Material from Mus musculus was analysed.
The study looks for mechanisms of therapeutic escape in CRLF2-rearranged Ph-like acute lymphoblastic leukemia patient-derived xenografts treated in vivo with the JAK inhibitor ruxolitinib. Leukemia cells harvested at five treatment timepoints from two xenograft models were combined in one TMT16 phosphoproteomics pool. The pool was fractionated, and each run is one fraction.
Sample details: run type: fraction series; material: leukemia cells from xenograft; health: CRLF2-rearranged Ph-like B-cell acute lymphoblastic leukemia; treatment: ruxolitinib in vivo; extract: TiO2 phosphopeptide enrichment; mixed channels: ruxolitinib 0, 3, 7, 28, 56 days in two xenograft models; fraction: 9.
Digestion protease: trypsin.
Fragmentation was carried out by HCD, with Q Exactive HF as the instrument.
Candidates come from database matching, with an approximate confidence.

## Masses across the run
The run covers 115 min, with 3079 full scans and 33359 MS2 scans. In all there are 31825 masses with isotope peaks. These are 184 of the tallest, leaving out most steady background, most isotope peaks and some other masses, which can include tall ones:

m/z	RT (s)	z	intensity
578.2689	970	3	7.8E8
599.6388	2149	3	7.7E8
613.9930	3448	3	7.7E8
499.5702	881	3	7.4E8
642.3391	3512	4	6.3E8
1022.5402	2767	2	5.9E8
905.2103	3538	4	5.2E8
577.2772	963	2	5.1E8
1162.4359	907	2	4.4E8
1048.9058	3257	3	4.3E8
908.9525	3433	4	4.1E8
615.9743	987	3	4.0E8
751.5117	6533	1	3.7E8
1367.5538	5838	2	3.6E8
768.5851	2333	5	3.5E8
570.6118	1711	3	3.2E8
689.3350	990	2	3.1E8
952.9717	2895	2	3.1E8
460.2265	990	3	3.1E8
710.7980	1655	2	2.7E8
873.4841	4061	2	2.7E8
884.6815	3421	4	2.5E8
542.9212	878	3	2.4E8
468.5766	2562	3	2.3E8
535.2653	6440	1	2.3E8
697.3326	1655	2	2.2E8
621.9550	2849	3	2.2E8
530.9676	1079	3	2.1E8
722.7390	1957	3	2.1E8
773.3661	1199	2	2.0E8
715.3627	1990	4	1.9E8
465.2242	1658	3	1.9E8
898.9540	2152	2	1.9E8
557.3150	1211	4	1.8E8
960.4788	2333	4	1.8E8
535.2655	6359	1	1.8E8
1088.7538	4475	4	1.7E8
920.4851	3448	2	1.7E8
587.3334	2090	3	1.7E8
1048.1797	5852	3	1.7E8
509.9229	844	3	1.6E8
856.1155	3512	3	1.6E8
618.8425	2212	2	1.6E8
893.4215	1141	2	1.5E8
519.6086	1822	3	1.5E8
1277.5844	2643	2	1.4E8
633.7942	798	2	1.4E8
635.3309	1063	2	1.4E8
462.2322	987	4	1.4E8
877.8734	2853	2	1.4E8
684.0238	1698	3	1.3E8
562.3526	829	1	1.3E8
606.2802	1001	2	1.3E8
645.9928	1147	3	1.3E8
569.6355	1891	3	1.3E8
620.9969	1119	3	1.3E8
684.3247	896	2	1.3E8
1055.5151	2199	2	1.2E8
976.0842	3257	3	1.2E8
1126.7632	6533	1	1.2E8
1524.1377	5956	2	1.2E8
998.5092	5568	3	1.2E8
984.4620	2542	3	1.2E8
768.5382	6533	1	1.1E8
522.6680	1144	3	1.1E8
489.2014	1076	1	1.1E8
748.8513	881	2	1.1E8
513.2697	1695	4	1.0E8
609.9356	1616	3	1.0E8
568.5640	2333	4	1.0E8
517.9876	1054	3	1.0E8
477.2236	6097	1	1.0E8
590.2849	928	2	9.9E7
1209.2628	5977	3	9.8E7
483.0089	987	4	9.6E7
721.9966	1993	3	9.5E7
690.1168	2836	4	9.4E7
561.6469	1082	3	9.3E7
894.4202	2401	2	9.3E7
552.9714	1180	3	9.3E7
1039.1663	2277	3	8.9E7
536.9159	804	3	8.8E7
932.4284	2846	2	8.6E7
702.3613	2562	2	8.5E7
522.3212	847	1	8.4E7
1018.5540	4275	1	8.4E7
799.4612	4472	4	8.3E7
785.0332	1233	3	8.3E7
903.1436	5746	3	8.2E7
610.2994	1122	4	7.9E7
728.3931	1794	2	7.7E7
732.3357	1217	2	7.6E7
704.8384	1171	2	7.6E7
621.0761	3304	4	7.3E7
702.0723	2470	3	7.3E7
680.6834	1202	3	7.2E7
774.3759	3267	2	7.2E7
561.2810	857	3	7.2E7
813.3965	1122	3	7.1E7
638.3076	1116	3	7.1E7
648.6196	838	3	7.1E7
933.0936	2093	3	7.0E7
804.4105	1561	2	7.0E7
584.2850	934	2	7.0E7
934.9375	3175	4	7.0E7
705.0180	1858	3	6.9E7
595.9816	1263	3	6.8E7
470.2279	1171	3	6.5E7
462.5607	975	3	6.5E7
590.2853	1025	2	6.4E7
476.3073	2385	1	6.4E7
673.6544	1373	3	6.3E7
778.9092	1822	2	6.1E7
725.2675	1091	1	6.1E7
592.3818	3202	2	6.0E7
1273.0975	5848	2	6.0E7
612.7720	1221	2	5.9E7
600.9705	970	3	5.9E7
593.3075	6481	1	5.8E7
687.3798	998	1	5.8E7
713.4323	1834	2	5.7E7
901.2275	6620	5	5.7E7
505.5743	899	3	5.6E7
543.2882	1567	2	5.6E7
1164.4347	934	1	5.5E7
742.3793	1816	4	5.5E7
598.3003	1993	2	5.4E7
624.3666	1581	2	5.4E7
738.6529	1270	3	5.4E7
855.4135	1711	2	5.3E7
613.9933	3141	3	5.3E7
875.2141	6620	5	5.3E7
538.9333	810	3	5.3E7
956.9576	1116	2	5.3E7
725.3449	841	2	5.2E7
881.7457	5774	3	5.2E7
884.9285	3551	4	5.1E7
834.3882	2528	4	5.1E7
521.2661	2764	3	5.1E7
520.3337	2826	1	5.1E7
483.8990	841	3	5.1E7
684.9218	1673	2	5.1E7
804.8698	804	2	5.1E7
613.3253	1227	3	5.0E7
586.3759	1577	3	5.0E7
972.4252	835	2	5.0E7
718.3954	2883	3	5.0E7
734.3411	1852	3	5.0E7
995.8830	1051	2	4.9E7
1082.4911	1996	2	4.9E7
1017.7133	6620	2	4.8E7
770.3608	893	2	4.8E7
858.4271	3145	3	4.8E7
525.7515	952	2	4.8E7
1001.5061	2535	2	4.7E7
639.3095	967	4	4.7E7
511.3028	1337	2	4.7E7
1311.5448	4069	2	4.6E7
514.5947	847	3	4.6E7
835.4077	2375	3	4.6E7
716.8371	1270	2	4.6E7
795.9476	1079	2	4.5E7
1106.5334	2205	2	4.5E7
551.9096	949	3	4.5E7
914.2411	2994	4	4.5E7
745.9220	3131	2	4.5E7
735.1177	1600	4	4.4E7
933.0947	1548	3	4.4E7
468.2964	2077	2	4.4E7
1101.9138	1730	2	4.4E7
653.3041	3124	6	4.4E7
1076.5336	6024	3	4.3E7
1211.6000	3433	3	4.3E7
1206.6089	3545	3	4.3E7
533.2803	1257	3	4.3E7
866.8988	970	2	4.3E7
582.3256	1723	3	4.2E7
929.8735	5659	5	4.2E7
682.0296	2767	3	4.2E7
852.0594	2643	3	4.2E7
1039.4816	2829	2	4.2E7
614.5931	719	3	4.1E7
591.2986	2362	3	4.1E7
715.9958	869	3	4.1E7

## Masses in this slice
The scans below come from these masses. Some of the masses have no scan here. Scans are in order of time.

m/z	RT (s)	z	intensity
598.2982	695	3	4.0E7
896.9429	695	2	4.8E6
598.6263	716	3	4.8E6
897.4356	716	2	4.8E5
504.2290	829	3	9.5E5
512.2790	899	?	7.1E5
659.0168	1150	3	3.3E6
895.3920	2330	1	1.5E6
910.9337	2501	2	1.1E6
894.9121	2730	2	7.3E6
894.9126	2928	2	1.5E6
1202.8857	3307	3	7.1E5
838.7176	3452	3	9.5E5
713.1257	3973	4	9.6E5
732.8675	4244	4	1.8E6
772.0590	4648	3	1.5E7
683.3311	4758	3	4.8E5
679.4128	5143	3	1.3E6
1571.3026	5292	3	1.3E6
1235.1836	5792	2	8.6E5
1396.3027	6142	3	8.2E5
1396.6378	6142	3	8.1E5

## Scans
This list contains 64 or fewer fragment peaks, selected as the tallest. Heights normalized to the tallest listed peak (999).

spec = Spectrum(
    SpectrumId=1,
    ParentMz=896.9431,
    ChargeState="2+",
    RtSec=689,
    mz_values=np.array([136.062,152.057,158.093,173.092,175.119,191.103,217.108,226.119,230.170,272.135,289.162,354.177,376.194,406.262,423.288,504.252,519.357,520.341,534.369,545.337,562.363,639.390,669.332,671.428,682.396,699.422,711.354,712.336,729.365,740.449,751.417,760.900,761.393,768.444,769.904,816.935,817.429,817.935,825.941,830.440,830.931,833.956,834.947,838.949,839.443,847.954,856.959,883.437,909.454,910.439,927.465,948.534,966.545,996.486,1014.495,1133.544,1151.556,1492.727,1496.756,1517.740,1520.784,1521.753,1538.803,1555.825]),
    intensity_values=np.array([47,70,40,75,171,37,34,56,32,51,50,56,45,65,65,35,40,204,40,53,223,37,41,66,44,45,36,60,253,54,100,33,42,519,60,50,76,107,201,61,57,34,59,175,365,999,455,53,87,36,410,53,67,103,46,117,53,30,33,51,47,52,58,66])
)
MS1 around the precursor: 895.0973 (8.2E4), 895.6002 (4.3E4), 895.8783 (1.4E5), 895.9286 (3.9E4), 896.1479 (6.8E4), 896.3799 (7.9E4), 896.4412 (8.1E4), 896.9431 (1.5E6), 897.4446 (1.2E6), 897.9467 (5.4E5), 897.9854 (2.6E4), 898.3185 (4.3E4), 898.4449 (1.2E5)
Shortlist:
  [+304.2071]-TRHS[+79.9663]PTPQQSNR | 99%
Fragment assignments:
y1-NH3: 158.09
y1: 175.12
int(PQ): 226.12
y2-NH3: 272.14
y2: 289.16
int(PQQ): 354.18
y3: 376.19
b1: 406.26
y4: 504.25
a2: 534.37
b2-NH3: 545.34
b2: 562.36
a3: 671.43
b3-NH3: 682.40
b3: 699.42
y6-H2O: 711.35
y6-NH3: 712.34
y6: 729.37
b11-H3PO4^2+: 760.90
b4-H3PO4: 768.44
precursor-H3PO4^2+: 847.95
y8-H2O: 909.45
y8-NH3: 910.44
y8: 927.47
b6-H3PO4: 966.55
y9-H3PO4: 996.49
y10-H3PO4: 1133.54
b11-H3PO4: 1520.78

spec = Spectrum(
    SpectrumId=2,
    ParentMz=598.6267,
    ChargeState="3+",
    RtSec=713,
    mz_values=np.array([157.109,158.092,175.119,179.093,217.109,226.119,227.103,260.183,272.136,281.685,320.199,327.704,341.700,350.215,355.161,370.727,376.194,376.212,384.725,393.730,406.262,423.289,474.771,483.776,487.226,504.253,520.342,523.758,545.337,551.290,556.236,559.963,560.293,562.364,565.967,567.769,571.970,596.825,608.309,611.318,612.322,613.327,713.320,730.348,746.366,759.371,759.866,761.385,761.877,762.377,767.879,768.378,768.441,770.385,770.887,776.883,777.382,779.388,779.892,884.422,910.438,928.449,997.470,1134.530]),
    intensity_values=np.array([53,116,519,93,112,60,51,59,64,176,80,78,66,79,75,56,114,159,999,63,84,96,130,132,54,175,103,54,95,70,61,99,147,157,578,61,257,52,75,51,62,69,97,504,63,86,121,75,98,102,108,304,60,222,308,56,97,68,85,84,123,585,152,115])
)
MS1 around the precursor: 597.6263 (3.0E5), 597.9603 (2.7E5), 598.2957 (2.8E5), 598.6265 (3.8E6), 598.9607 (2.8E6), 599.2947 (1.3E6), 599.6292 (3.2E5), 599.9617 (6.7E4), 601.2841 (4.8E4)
Shortlist: unassigned

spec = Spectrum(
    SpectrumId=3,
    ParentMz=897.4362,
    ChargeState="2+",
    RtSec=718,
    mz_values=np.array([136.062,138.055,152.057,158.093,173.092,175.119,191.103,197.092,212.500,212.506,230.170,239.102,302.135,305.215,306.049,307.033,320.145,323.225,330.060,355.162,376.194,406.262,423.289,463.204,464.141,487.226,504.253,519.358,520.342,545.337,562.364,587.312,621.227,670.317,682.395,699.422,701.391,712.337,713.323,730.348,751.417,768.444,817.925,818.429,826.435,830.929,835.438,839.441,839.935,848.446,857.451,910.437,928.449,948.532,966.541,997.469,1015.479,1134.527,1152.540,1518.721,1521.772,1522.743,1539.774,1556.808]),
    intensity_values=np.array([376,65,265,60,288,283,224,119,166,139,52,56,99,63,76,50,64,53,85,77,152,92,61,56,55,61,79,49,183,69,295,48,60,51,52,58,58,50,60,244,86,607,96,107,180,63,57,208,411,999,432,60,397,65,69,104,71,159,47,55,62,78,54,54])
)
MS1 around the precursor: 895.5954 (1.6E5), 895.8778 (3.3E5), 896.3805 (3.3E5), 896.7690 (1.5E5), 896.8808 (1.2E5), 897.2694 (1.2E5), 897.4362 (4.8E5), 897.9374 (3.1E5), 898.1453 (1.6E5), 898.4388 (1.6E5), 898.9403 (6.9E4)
Compared with scan 1, the neutral mass is about 0.99 Da heavier. The peaks in common include scan 1's b1, b2, b3, y1, y3 and y4. Moved by the same mass: scan 1's y6 to 730.35.
Shortlist:
  [+304.2071]-TRHSPT[+79.9663]PQ[+0.9840]QSNR | 75%
Fragment assignments:
y1-NH3: 158.09
y1: 175.12
tag ion: 305.22
int(PQ[+0.9840]Q): 355.16
y3: 376.19
b1: 406.26
y4-NH3: 487.23
y4: 504.25
b2-NH3: 545.34
b2: 562.36
b3-NH3: 682.40
b3: 699.42
y6-H2O: 712.34
y6-NH3: 713.32
y6: 730.35
b4-H2O: 768.44
precursor-H3PO4^2+: 848.45
y8-H3PO4: 910.44
b6-H3PO4: 966.54
y9-H3PO4: 997.47
y10-H3PO4: 1134.53
b11-H3PO4: 1521.77

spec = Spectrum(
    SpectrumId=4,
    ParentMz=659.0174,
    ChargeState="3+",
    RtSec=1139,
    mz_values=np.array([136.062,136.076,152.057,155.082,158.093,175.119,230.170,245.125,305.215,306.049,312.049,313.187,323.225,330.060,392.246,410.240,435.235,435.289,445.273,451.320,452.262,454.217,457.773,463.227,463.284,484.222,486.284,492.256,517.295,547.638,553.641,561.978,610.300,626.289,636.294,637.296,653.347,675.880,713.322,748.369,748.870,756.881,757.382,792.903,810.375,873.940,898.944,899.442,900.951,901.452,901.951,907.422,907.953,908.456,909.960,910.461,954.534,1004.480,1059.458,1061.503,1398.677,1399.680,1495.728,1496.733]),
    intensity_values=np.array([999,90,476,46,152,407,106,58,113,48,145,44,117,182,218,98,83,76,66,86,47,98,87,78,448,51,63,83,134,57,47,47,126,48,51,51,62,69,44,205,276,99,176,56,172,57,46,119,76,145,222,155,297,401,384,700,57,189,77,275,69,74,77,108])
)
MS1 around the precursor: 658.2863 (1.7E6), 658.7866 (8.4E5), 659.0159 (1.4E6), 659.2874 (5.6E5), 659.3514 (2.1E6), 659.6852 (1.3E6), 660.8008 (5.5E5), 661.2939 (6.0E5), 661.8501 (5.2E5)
Shortlist:
  [+304.2071]-SAPPTRGPPPSYGGSSR | 99%
Fragment assignments:
immonium Y: 136.08
y1-NH3: 158.09
y1: 175.12
y2-NH3: 245.13
tag ion: 305.22
b1: 392.25
a2: 435.29
b2-H2O: 445.27
int(PPTR): 452.26
y9^2+: 454.22
b6^2+: 457.77
y5: 463.23
b2: 463.28
b7^2+: 486.28
y6: 626.29
precursor-NH3^3+: 653.35
y7: 713.32
y15-NH3^2+: 748.37
y15-NH3^2+ isotope: 748.87
y15^2+: 756.88
y15^2+ isotope: 757.38
y8: 810.38
y9: 907.42
b7-NH3: 954.53
y10: 1004.48
y11: 1061.50
y14-NH3: 1398.68
y14-NH3 isotope: 1399.68
y15-NH3: 1495.73
y15-NH3 isotope: 1496.73

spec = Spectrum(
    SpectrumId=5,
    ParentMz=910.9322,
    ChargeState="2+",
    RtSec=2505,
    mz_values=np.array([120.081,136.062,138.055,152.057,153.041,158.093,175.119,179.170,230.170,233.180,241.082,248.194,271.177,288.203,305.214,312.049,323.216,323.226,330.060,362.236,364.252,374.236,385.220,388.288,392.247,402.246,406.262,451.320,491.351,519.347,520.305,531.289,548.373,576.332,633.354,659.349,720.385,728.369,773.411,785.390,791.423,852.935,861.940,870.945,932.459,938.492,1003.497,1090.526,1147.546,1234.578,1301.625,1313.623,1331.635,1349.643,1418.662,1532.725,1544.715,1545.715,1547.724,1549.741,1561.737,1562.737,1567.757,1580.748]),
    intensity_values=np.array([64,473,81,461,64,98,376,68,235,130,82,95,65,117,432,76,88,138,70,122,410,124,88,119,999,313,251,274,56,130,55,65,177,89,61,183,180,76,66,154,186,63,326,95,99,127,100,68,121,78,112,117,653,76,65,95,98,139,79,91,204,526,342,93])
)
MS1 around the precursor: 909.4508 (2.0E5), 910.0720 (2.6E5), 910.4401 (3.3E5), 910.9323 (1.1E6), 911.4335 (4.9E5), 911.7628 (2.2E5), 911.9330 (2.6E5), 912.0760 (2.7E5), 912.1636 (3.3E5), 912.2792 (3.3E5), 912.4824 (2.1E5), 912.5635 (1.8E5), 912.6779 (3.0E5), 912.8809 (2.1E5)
Shortlist:
  [+304.2071]-SPSGSAFGS[+79.9663]QENLR | 99%
Fragment assignments:
immonium F: 120.08
y1-NH3: 158.09
y1: 175.12
y2-NH3: 271.18
y2: 288.20
tag ion: 305.21
a1: 364.25
y3-NH3: 385.22
b1: 392.25
y3: 402.25
y4: 531.29
b3: 576.33
b4: 633.35
y5: 659.35
b5: 720.39
y6-H3PO4: 728.37
b6-H2O: 773.41
y7-H3PO4: 785.39
b6: 791.42
precursor-H3PO4^2+: 861.94
y8-H3PO4: 932.46
b7: 938.49
y9-H3PO4: 1003.50
y10-H3PO4: 1090.53
y11-H3PO4: 1147.55
y12-H3PO4: 1234.58
y13-H3PO4: 1331.64

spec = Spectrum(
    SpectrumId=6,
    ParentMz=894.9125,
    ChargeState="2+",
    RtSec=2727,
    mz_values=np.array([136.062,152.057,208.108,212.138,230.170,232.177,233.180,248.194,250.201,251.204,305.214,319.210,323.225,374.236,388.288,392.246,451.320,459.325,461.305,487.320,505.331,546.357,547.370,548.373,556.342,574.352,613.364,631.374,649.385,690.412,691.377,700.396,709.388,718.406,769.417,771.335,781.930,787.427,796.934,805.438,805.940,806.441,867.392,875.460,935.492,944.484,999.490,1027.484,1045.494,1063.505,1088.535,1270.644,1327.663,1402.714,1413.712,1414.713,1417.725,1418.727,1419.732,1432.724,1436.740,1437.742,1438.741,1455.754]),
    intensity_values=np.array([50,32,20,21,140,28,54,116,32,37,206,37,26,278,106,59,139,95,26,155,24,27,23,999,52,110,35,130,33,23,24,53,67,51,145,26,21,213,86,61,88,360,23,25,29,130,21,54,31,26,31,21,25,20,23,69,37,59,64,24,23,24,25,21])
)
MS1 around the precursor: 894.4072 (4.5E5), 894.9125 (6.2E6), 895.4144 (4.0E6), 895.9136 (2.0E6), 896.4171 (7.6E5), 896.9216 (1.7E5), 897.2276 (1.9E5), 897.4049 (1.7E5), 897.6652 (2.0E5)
Shortlist:
  [+304.2071]-SLSGS[+79.9663]S[+79.9663]PC[+58.0055]PK[+304.2071] | 50%
  [+304.2071]-SLS[+79.9663]GSS[+79.9663]PC[+58.0055]PK[+304.2071] | 40%
The site of the modification is ambiguous.
Fragment assignments (best match):
tag ion: 305.21
b1: 392.25
y1: 451.32
b2-H2O: 487.32
b2: 505.33
y2: 548.37
b3-H2O: 574.35
b4-H2O: 631.37
b4: 649.39
y3-H2O: 691.38
y3: 709.39
b5-H3PO4: 718.41
y4: 806.44
y5-H3PO4: 875.46

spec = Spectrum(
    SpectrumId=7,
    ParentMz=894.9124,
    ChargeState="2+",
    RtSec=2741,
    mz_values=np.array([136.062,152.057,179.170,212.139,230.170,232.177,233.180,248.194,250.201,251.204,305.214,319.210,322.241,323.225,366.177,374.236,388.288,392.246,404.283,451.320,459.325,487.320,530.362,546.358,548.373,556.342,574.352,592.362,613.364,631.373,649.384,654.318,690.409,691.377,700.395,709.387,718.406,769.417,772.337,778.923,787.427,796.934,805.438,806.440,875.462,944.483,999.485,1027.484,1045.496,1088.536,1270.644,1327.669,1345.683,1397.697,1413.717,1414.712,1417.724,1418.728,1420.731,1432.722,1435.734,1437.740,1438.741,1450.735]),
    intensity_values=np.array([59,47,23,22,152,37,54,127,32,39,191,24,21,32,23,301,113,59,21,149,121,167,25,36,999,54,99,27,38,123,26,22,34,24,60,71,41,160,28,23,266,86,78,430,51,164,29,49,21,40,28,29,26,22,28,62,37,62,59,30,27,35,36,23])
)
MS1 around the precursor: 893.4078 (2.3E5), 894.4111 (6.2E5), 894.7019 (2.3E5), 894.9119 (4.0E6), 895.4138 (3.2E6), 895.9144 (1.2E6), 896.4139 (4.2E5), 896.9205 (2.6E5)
Shortlist:
  [+304.2071]-SLSGS[+79.9663]S[+79.9663]PC[+58.0055]PK[+304.2071] | 85%
Fragment assignments:
tag ion: 305.21
b1: 392.25
y1: 451.32
b2-H2O: 487.32
y2-H2O: 530.36
y2: 548.37
b3-H2O: 574.35
b3: 592.36
b4-H2O: 631.37
b4: 649.38
y3-H2O: 691.38
y3: 709.39
b5-H3PO4: 718.41
y4: 806.44
y5-H3PO4: 875.46

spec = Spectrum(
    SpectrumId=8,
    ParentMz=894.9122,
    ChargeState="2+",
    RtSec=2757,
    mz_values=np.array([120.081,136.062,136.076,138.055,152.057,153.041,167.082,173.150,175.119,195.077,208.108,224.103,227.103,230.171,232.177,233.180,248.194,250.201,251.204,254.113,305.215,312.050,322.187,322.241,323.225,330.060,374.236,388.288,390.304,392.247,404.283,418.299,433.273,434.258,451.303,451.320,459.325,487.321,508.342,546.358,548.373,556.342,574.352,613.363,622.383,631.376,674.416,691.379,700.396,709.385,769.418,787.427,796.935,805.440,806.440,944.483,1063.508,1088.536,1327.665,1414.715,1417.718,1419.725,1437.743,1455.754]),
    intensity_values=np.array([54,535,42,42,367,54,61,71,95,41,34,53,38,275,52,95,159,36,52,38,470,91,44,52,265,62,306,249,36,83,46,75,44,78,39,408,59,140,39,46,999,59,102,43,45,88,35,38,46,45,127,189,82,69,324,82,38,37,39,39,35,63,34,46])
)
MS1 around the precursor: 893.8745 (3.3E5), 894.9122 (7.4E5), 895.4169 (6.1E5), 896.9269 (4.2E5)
Same precursor as scan 7 and at about the same time. A modification may sit on another residue here, which would move the fragments between the two sites. Shared peaks include scan 7's b1, y1, y2, y3 and y4.
Shortlist:
  [+304.2071]-SLS[+79.9663]GSS[+79.9663]PC[+58.0055]PK[+304.2071] | 55%
  [+304.2071]-S[+79.9663]LSGSS[+79.9663]PC[+58.0055]PK[+304.2071] | 20%
  [+304.2071]-SLS[+79.9663]GS[+79.9663]SPC[+58.0055]PK[+304.2071] | 10%
  [+304.2071]-S[+79.9663]LSGS[+79.9663]SPC[+58.0055]PK[+304.2071] | 5%
The site of the modification is ambiguous.
Fragment assignments (best match):
tag ion: 305.22
b1: 392.25
y1: 451.32
b2-H2O: 487.32
y2: 548.37
b3-H3PO4: 574.35
b4-H3PO4: 631.38
y3-H2O: 691.38
y3: 709.39
y4: 806.44

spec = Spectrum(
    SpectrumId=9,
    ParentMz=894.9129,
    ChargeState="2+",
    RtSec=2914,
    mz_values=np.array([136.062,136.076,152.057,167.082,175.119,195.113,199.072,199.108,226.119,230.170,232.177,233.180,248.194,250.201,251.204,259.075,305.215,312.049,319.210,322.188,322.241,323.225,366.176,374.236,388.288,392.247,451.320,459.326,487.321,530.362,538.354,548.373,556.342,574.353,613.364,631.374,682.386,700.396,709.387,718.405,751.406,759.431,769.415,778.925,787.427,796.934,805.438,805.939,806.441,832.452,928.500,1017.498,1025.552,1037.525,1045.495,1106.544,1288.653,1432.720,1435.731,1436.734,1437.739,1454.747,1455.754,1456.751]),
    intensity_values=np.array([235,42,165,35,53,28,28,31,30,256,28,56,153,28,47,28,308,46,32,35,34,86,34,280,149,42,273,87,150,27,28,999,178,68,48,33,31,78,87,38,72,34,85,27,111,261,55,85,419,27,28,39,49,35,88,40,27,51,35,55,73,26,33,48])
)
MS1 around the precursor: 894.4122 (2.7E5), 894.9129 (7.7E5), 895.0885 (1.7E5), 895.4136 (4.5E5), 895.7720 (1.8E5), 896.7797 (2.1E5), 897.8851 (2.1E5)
The same precursor as scan 7, but 3 min later. A modification may sit on another residue here, which would move the fragments between the two sites. Recurring here: scan 7's y1, y2, y3 and y4.
Shortlist:
  [+304.2071]-S[+79.9663]LSGSS[+79.9663]PC[+58.0055]PK[+304.2071] | 80%
  [+304.2071]-SLS[+79.9663]GSS[+79.9663]PC[+58.0055]PK[+304.2071] | 5%
The site of the modification is ambiguous.
Fragment assignments (best match):
tag ion: 305.22
y1: 451.32
b2-H3PO4: 487.32
y2-H2O: 530.36
y2: 548.37
b3-H3PO4: 574.35
b4-H3PO4: 631.37
y3: 709.39
b5-H3PO4: 718.41
y4: 806.44
y8-H3PO4: 1106.54

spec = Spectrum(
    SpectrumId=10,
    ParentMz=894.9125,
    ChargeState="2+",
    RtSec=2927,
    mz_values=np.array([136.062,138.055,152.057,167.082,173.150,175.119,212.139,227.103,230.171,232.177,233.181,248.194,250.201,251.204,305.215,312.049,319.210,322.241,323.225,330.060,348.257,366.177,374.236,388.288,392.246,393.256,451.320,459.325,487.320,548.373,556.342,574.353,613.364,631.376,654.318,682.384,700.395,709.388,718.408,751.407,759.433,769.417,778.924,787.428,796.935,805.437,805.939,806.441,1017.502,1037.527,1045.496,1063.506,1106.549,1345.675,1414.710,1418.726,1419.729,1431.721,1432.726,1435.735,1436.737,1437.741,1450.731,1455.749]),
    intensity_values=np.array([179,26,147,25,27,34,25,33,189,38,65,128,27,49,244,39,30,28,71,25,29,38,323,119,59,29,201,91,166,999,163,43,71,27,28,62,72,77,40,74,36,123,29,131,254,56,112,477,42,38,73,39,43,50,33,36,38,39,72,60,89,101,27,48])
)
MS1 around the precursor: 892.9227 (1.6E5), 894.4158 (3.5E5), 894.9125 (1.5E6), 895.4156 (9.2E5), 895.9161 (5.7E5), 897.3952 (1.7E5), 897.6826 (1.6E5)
Same precursor as scan 7, but 3 min later. A modification may sit on another residue here, which would move the fragments between the two sites. Shared peaks include scan 7's y1, y2, y3 and y4.
Shortlist:
  [+304.2071]-S[+79.9663]LSGSS[+79.9663]PC[+58.0055]PK[+304.2071] | 85%
Fragment assignments:
tag ion: 305.22
y1: 451.32
b2-H3PO4: 487.32
y2: 548.37
b3-H3PO4: 574.35
b4-H3PO4: 631.38
b3-H2O: 654.32
y3: 709.39
b5-H3PO4: 718.41
y4: 806.44
y8-H3PO4: 1106.55

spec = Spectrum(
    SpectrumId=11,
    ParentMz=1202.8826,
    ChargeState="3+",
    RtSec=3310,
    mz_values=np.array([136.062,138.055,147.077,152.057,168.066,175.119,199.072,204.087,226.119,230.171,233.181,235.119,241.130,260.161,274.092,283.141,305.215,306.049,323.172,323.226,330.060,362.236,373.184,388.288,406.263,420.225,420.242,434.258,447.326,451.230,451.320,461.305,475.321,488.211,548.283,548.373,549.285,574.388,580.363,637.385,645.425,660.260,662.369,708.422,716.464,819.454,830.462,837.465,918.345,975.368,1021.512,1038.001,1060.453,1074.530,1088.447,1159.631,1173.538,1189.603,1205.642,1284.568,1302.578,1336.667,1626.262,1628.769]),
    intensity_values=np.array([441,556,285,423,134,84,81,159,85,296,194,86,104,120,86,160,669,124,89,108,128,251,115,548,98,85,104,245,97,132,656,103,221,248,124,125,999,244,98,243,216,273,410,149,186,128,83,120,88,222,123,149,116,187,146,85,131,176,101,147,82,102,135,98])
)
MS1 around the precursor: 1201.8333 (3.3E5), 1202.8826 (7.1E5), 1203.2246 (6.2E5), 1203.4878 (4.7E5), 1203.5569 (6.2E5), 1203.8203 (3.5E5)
Shortlist:
  [+304.2071]-GLVAAYS[+79.9663]GESDS[+79.9663]EEEQERGGPEREEK[+304.2071] | 65%
  [+304.2071]-GLVAAYSGES[+79.9663]DS[+79.9663]EEEQERGGPEREEK[+304.2071] | 15%
  [+304.2071]-GLVAAY[+79.9663]SGESDS[+79.9663]EEEQERGGPEREEK[+304.2071] | 10%
The site of the modification is ambiguous.
Fragment assignments (best match):
tag ion: 305.22
b1: 362.24
a2: 447.33
y1: 451.32
b2: 475.32
b3: 574.39
y2: 580.36
b4: 645.43
b5: 716.46
y15-H3PO4^2+: 1038.00
y8: 1205.64
b11-H3PO4: 1336.67

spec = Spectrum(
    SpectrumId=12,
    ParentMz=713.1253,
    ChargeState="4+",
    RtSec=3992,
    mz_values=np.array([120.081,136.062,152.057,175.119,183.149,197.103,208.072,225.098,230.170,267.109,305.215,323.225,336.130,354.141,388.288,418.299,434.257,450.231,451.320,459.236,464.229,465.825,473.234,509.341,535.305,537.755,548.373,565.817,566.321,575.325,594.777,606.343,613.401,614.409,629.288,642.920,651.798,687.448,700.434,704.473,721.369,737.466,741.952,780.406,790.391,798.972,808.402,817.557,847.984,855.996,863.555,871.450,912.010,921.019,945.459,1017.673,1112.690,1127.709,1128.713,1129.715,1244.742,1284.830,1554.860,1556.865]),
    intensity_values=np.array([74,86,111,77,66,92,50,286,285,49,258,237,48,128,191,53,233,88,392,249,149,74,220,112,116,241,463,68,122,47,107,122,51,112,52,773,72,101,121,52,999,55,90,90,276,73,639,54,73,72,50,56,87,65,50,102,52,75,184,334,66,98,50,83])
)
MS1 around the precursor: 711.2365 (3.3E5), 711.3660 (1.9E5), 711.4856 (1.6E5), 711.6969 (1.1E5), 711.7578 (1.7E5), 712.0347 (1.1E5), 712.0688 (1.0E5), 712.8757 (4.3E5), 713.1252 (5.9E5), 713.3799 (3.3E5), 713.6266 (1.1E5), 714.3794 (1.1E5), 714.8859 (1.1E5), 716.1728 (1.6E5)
Shortlist:
  [+304.2071]-ETSDSHENNMDGPISLIRPK[+304.2071] selected as M+1 | 90%
Fragment assignments:
tag ion: 305.22
int(SHE-H2O): 336.13
int(SHE): 354.14
b1: 434.26
y1: 451.32
y5^2+: 465.83
y6^2+: 509.34
b2: 535.31
y2: 548.37
y8^2+: 614.41
y9^2+: 642.92
y3-NH3: 687.45
y10^2+: 700.43
y3: 704.47
y4: 817.56
y6: 1017.67
y9: 1284.83

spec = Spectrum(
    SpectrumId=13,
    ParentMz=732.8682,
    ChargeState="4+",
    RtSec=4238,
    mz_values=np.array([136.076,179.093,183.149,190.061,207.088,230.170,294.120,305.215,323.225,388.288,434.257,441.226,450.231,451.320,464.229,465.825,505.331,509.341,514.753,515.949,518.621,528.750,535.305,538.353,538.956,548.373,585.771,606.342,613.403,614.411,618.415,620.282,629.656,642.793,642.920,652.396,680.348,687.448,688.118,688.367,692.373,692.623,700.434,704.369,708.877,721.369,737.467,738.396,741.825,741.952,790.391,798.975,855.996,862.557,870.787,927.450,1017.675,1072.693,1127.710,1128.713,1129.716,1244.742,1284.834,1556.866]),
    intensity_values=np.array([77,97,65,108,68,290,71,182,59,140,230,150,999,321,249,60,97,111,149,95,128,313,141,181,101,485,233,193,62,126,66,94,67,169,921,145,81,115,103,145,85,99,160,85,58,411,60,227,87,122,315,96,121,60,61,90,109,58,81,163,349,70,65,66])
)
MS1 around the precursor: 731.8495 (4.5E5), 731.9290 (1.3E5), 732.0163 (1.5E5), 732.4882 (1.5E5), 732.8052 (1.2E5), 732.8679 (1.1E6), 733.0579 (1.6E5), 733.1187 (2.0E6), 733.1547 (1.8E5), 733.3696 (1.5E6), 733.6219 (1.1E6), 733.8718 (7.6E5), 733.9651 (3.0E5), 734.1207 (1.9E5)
Shortlist:
  [+304.2071]-ETSDS[+79.9663]HENNMDGPISLIRPK[+304.2071] | 50%
  [+304.2071]-ETS[+79.9663]DSHENNMDGPISLIRPK[+304.2071] | 40%
The site of the modification is ambiguous.
Fragment assignments (best match):
tag ion: 305.22
b1: 434.26
y1: 451.32
y5^2+: 465.83
y6^2+: 509.34
b2: 535.31
y2: 548.37
y8^2+: 614.41
y9^2+: 642.92
y3-NH3: 687.45
y10^2+: 700.43
y6: 1017.68
y9: 1284.83

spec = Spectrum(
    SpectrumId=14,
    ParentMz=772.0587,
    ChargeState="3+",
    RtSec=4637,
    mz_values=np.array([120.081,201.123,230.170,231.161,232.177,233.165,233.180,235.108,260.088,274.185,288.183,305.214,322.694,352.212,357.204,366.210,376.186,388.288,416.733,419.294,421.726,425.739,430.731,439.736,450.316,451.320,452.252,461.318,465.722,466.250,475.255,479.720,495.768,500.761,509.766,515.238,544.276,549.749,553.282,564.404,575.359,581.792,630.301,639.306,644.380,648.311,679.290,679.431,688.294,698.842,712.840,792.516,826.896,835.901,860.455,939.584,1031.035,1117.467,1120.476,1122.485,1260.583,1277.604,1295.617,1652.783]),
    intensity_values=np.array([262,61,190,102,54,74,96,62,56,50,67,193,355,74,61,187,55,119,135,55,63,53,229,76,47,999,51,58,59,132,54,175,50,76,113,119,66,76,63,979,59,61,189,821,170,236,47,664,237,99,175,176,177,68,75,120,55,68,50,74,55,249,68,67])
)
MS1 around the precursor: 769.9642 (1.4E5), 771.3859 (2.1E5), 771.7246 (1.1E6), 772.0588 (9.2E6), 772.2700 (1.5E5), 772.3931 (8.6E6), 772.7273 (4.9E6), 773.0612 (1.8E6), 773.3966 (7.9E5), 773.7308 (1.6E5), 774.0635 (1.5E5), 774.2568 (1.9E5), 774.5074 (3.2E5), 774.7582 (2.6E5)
Shortlist: unknown

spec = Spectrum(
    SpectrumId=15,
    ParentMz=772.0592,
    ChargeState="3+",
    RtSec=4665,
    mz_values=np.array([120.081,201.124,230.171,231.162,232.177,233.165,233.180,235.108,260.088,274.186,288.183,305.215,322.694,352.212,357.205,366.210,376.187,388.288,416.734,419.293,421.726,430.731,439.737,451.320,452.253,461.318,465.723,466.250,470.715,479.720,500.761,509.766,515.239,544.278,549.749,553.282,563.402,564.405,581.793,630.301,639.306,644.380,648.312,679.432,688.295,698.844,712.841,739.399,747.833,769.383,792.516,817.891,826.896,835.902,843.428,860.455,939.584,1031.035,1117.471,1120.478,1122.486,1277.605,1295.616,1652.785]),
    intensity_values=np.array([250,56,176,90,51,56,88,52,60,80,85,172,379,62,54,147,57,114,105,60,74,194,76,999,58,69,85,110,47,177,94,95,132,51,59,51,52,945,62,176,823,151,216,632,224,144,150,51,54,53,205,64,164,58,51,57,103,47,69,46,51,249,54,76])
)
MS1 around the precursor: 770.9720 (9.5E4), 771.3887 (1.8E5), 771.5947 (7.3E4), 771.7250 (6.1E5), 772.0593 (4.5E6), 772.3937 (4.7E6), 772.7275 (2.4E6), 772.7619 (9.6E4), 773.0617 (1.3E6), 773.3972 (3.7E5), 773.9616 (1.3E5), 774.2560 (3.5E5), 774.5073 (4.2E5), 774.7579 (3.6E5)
Shortlist: no reliable match

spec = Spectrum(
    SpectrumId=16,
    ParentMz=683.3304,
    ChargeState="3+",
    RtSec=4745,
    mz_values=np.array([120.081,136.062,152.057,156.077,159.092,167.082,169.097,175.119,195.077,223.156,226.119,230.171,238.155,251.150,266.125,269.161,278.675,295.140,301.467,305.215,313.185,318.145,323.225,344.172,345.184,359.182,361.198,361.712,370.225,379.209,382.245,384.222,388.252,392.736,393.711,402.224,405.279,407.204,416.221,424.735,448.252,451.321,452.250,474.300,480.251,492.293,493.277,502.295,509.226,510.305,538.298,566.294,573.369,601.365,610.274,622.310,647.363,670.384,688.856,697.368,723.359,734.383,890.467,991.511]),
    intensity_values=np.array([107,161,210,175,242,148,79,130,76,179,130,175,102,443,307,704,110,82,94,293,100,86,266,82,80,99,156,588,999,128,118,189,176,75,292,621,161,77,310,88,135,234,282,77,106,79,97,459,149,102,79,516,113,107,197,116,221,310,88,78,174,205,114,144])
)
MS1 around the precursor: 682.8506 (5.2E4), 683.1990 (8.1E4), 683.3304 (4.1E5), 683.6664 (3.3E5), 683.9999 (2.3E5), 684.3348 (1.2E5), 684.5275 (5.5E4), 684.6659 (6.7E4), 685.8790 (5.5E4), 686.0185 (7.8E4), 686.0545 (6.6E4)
Shortlist:
  [+304.2071]-M[+15.9949]NVS[+79.9663]PQTGWHQLHL | 99%
Fragment assignments:
immonium W: 159.09
y2-H2O: 251.15
y2: 269.16
tag ion: 305.22
int(HQL): 379.21
y3: 382.25
b1: 452.25
y4-H2O: 492.29
y4-NH3: 493.28
b2-CH4SO: 502.30
int(GWHQ): 509.23
y4: 510.31
a2: 538.30
b2: 566.29
b3-CH4SO: 601.37
y5: 647.36
b4-H3PO4: 734.38
y7: 890.47
y8: 991.51

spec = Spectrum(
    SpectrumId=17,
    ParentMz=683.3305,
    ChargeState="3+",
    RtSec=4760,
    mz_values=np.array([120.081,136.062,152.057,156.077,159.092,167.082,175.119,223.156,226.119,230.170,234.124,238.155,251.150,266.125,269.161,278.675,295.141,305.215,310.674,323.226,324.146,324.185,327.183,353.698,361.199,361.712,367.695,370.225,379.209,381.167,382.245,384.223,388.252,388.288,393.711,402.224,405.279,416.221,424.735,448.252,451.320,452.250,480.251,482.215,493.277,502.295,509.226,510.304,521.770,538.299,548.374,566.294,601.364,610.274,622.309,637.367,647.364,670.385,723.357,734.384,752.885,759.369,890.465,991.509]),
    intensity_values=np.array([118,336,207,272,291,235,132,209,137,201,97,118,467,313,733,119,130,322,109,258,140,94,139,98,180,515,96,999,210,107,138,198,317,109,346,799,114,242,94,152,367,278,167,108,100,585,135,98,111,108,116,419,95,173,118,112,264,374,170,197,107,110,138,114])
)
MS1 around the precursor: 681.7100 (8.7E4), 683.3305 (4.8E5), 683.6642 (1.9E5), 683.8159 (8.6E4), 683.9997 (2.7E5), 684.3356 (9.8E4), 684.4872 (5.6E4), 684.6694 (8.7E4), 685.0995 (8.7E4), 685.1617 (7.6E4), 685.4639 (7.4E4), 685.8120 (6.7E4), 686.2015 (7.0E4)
The same precursor as scan 16 and at about the same time. The peaks in common include that scan's b1, b2, y2, y3, y4, y5, y7 and y8.
Shortlist:
  [+304.2071]-M[+15.9949]NVS[+79.9663]PQTGWHQLHL | 99%
Fragment assignments:
immonium W: 159.09
y2-H2O: 251.15
y2: 269.16
tag ion: 305.22
y5^2+: 324.19
int(HQL): 379.21
int(GWH): 381.17
y3: 382.25
b1: 452.25
int(TGWH): 482.22
y4-NH3: 493.28
b2-CH4SO: 502.30
int(GWHQ): 509.23
y4: 510.30
a2: 538.30
b2: 566.29
b3-CH4SO: 601.36
a3: 637.37
y5: 647.36
b4-H3PO4: 734.38
y7: 890.47
y8: 991.51

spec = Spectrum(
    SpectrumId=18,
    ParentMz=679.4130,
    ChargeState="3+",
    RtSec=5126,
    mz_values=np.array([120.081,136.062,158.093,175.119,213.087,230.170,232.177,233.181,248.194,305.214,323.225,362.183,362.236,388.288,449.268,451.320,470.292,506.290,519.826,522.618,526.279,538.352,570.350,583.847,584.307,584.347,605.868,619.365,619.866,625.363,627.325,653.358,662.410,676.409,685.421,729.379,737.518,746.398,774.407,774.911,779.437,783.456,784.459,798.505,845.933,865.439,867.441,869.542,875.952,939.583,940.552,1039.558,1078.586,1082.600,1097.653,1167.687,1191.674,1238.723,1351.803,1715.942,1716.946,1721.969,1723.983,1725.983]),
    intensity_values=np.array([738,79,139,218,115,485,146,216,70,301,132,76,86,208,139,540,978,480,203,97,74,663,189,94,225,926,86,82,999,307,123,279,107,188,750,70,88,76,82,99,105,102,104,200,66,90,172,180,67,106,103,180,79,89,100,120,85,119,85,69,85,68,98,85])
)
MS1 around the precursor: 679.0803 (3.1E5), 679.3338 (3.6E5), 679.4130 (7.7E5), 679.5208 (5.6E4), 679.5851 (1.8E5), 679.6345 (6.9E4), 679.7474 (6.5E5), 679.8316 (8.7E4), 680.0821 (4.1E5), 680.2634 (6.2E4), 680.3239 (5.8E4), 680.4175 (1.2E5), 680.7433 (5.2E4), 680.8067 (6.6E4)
Shortlist:
  [+304.2071]-K[+304.2071]SDVEAIFSK[+304.2071] | 99%
Fragment assignments:
immonium F: 120.08
tag ion: 305.21
y1: 451.32
b3^2+: 470.29
b4^2+: 519.83
y2: 538.35
b5^2+: 584.35
b6^2+: 619.87
b7^2+: 676.41
y3: 685.42
b1: 737.52
b9-H2O^2+: 784.46
y4: 798.51
y5: 869.54
b3: 939.58
y7: 1097.65
b5: 1167.69
b6: 1238.72
b7: 1351.80

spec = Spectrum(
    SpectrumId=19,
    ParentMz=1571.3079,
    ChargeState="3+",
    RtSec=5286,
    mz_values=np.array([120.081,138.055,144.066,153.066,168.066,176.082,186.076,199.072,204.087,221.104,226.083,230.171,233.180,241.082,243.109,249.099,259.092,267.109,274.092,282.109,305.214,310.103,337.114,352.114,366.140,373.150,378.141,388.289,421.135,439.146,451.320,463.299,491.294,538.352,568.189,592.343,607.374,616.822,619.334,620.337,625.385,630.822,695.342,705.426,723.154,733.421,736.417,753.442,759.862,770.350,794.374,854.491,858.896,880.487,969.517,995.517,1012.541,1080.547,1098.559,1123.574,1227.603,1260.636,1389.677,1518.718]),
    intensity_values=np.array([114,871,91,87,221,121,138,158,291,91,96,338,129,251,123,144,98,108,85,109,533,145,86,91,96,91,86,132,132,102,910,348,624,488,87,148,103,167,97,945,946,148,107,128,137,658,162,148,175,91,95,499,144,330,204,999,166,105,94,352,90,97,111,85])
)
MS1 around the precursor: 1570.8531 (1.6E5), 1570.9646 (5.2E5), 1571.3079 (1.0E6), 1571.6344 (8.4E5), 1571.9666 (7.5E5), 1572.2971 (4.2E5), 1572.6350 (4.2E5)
Shortlist:
  [+304.2071]-WELFDQHEES[+79.9663]EEEENQNQEEES[+79.9663]EDEEDTQSSK[+304.2071] selected as M+1 | 90%
Fragment assignments:
immonium F: 120.08
int(EE-H2O): 241.08
int(NQ): 243.11
int(HE-H2O): 249.10
int(EE): 259.09
int(HE): 267.11
tag ion: 305.21
y1: 451.32
a1: 463.30
b1: 491.29
y2: 538.35
a2: 592.34
y3-H2O: 607.37
b2: 620.34
y3: 625.39
b7^2+: 630.82
b8^2+: 695.34
a3: 705.43
b3: 733.42
y4-NH3: 736.42
y4: 753.44
b9^2+: 759.86
b10-H3PO4^2+: 794.37
y5: 854.49
b11-H3PO4^2+: 858.90
b4: 880.49
y6: 969.52
b5: 995.52
y7-H2O: 1080.55
y7: 1098.56
b6: 1123.57
y8: 1227.60
b7: 1260.64
b8: 1389.68
b9: 1518.72

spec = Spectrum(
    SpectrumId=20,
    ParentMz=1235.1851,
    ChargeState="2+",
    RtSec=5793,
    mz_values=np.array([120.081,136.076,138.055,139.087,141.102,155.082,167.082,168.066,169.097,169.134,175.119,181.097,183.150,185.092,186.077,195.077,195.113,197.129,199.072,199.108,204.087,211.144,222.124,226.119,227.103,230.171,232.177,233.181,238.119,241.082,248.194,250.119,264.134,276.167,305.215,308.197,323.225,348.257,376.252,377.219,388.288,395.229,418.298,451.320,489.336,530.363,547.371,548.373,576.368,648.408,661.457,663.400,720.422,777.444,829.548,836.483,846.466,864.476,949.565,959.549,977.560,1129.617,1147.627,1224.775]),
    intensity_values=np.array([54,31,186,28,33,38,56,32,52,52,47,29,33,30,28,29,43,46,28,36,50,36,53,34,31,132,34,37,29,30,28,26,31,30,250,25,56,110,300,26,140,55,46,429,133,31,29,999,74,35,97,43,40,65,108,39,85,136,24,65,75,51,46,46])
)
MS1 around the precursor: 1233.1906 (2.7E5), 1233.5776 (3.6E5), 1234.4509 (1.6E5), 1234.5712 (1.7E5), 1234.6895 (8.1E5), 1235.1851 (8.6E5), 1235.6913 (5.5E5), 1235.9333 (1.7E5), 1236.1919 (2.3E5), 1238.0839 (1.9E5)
Shortlist:
  [+304.2071]-ALSSGGSITS[+79.9663]PPLSPALPK[+304.2071] selected as M+1 | 65%
  [+304.2071]-ALSSGGSITSPPLS[+79.9663]PALPK[+304.2071] selected as M+1 | 25%
  [+304.2071]-ALSSGGSIT[+79.9663]SPPLSPALPK[+304.2071] selected as M+1 | 5%
The site of the modification is ambiguous.
Fragment assignments (best match):
int(PA-CO): 141.10
int(SP-H2O): 167.08
int(PA): 169.10
int(PL-CO): 183.15
int(SP): 185.09
int(PP): 195.11
int(PL): 211.14
tag ion: 305.22
int(PPL): 308.20
a1: 348.26
b1: 376.25
int(PPLS): 395.23
y1: 451.32
b2: 489.34
y2-H2O: 530.36
y2: 548.37
b3: 576.37
y3: 661.46
b4: 663.40
b5: 720.42
b6: 777.44
y5: 829.55
a7: 836.48
y13^2+: 846.47
b7: 864.48
a8: 949.57
b8-H2O: 959.55
b8: 977.56
b10-H3PO4: 1147.63

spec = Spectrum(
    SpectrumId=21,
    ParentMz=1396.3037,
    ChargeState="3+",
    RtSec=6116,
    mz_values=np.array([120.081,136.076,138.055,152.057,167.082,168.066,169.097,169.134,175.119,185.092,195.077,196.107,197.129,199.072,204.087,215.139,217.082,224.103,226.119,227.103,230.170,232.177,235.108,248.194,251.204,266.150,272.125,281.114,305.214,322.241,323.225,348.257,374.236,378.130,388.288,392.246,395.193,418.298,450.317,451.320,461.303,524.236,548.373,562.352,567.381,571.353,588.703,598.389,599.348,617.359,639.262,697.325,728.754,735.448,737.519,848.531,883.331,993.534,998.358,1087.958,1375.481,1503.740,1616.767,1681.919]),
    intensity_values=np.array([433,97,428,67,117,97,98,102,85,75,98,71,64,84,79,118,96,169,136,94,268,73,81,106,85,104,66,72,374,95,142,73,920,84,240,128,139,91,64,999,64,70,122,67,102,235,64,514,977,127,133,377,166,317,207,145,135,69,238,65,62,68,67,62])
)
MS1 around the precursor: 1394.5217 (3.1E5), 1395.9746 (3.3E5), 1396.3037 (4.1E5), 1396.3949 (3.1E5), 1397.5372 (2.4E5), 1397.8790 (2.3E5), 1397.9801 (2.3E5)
Shortlist:
  [+304.2071]-S[+79.9663]PQPPAEEDEDDFDDTLVAIDTYNC[+58.0055]DLHFK[+304.2071] selected as M+1 | 60%
Fragment assignments:
immonium F: 120.08
immonium Y: 136.08
int(PPA): 266.15
tag ion: 305.21
int(DDF): 378.13
int(PPAE): 395.19
y1: 451.32
int(PPAEE): 524.24
y2: 598.39
b3-H3PO4: 599.35
int(PPAEED): 639.26
b3: 697.33
y3: 735.45
y4: 848.53
b7-H3PO4: 993.53

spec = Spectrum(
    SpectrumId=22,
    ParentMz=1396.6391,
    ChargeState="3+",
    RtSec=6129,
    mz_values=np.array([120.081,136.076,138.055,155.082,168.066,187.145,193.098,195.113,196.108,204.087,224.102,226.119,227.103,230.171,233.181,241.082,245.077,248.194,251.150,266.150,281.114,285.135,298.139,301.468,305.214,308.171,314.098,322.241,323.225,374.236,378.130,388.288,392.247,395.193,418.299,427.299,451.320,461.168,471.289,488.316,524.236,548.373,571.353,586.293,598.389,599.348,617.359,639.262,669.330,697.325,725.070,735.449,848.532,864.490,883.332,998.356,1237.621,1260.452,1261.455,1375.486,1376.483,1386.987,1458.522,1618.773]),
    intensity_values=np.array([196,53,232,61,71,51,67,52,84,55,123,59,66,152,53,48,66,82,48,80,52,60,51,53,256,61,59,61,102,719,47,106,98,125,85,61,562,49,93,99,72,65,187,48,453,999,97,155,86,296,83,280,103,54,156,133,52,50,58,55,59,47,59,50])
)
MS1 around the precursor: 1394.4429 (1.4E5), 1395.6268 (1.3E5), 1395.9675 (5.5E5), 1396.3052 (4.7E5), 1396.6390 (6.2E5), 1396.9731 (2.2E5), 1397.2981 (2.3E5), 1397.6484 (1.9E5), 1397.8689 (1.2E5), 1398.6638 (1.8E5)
Shortlist:
  [+304.2071]-S[+79.9663]PQPPAEEDEDDFDDTLVAIDTYNC[+58.0055]DLHFK[+304.2071] selected as M+2 | 85%
Fragment assignments:
immonium F: 120.08
immonium Y: 136.08
int(PPA): 266.15
int(PAE): 298.14
tag ion: 305.21
int(DDF): 378.13
int(PPAE): 395.19
y1: 451.32
b2-H3PO4: 471.29
int(PPAEE): 524.24
y2: 598.39
b3-H3PO4: 599.35
int(PPAEED): 639.26
a3: 669.33
b3: 697.33
y3: 735.45
y4: 848.53
b6-H3PO4: 864.49

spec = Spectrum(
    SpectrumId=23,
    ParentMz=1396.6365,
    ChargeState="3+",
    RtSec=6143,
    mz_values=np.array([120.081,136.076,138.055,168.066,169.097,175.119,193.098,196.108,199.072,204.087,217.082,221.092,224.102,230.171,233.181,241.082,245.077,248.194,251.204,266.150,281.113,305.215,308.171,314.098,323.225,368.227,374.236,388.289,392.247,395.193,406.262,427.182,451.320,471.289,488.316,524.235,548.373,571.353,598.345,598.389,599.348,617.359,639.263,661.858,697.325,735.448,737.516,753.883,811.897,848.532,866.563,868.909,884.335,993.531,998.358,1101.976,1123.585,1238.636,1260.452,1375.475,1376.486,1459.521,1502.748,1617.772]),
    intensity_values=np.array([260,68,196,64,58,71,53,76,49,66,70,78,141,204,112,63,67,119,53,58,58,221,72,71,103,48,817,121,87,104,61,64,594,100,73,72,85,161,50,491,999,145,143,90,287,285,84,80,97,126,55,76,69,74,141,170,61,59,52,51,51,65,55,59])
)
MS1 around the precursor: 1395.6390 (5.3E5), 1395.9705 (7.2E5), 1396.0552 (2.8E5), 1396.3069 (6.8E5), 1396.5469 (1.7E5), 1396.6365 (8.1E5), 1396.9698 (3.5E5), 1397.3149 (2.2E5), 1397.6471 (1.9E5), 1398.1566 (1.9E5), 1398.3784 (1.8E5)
Shortlist:
  [+304.2071]-S[+79.9663]PQPPAEEDEDDFDDTLVAIDTYNC[+58.0055]DLHFK[+304.2071] selected as M+2 | 90%
Fragment assignments:
immonium F: 120.08
immonium Y: 136.08
int(PA): 169.10
int(DT-H2O): 199.07
int(DT): 217.08
int(ED): 245.08
int(PPA): 266.15
tag ion: 305.22
y3^2+: 368.23
int(PPAE): 395.19
int(PAEE): 427.18
y1: 451.32
b2-H3PO4: 471.29
int(PPAEE): 524.24
y2: 598.39
b3-H3PO4: 599.35
int(PPAEED): 639.26
b3: 697.33
y3: 735.45
y4: 848.53
b7-H3PO4: 993.53

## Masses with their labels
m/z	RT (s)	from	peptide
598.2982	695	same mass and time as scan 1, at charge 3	[+304.2071]-TRHS[+79.9663]PTPQQSNR
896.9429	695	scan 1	[+304.2071]-TRHS[+79.9663]PTPQQSNR
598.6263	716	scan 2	unknown
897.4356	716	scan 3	[+304.2071]-TRHSPT[+79.9663]PQ[+0.9840]QSNR (uncertain)
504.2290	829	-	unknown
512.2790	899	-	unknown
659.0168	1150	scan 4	[+304.2071]-SAPPTRGPPPSYGGSSR
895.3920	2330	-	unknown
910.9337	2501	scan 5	[+304.2071]-SPSGSAFGS[+79.9663]QENLR
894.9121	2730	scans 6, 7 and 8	[+304.2071]-SLSGS[+79.9663]S[+79.9663]PC[+58.0055]PK[+304.2071]
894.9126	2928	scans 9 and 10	[+304.2071]-S[+79.9663]LSGSS[+79.9663]PC[+58.0055]PK[+304.2071]
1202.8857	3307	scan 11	[+304.2071]-GLVAAYS[+79.9663]GESDS[+79.9663]EEEQERGGPEREEK[+304.2071] (site uncertain)
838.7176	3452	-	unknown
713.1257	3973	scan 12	[+304.2071]-ETSDSHENNMDGPISLIRPK[+304.2071] selected as M+1
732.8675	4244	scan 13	[+304.2071]-ETSDS[+79.9663]HENNMDGPISLIRPK[+304.2071] (site uncertain)
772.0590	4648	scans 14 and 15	unknown
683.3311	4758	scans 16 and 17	[+304.2071]-M[+15.9949]NVS[+79.9663]PQTGWHQLHL
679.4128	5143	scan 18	[+304.2071]-K[+304.2071]SDVEAIFSK[+304.2071]
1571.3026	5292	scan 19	[+304.2071]-WELFDQHEES[+79.9663]EEEENQNQEEES[+79.9663]EDEEDTQSSK[+304.2071] selected as M+1
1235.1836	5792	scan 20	[+304.2071]-ALSSGGSITS[+79.9663]PPLSPALPK[+304.2071] selected as M+1 (site uncertain)
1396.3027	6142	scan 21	[+304.2071]-S[+79.9663]PQPPAEEDEDDFDDTLVAIDTYNC[+58.0055]DLHFK[+304.2071] selected as M+1 (uncertain)
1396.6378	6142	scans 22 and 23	[+304.2071]-S[+79.9663]PQPPAEEDEDDFDDTLVAIDTYNC[+58.0055]DLHFK[+304.2071] selected as M+2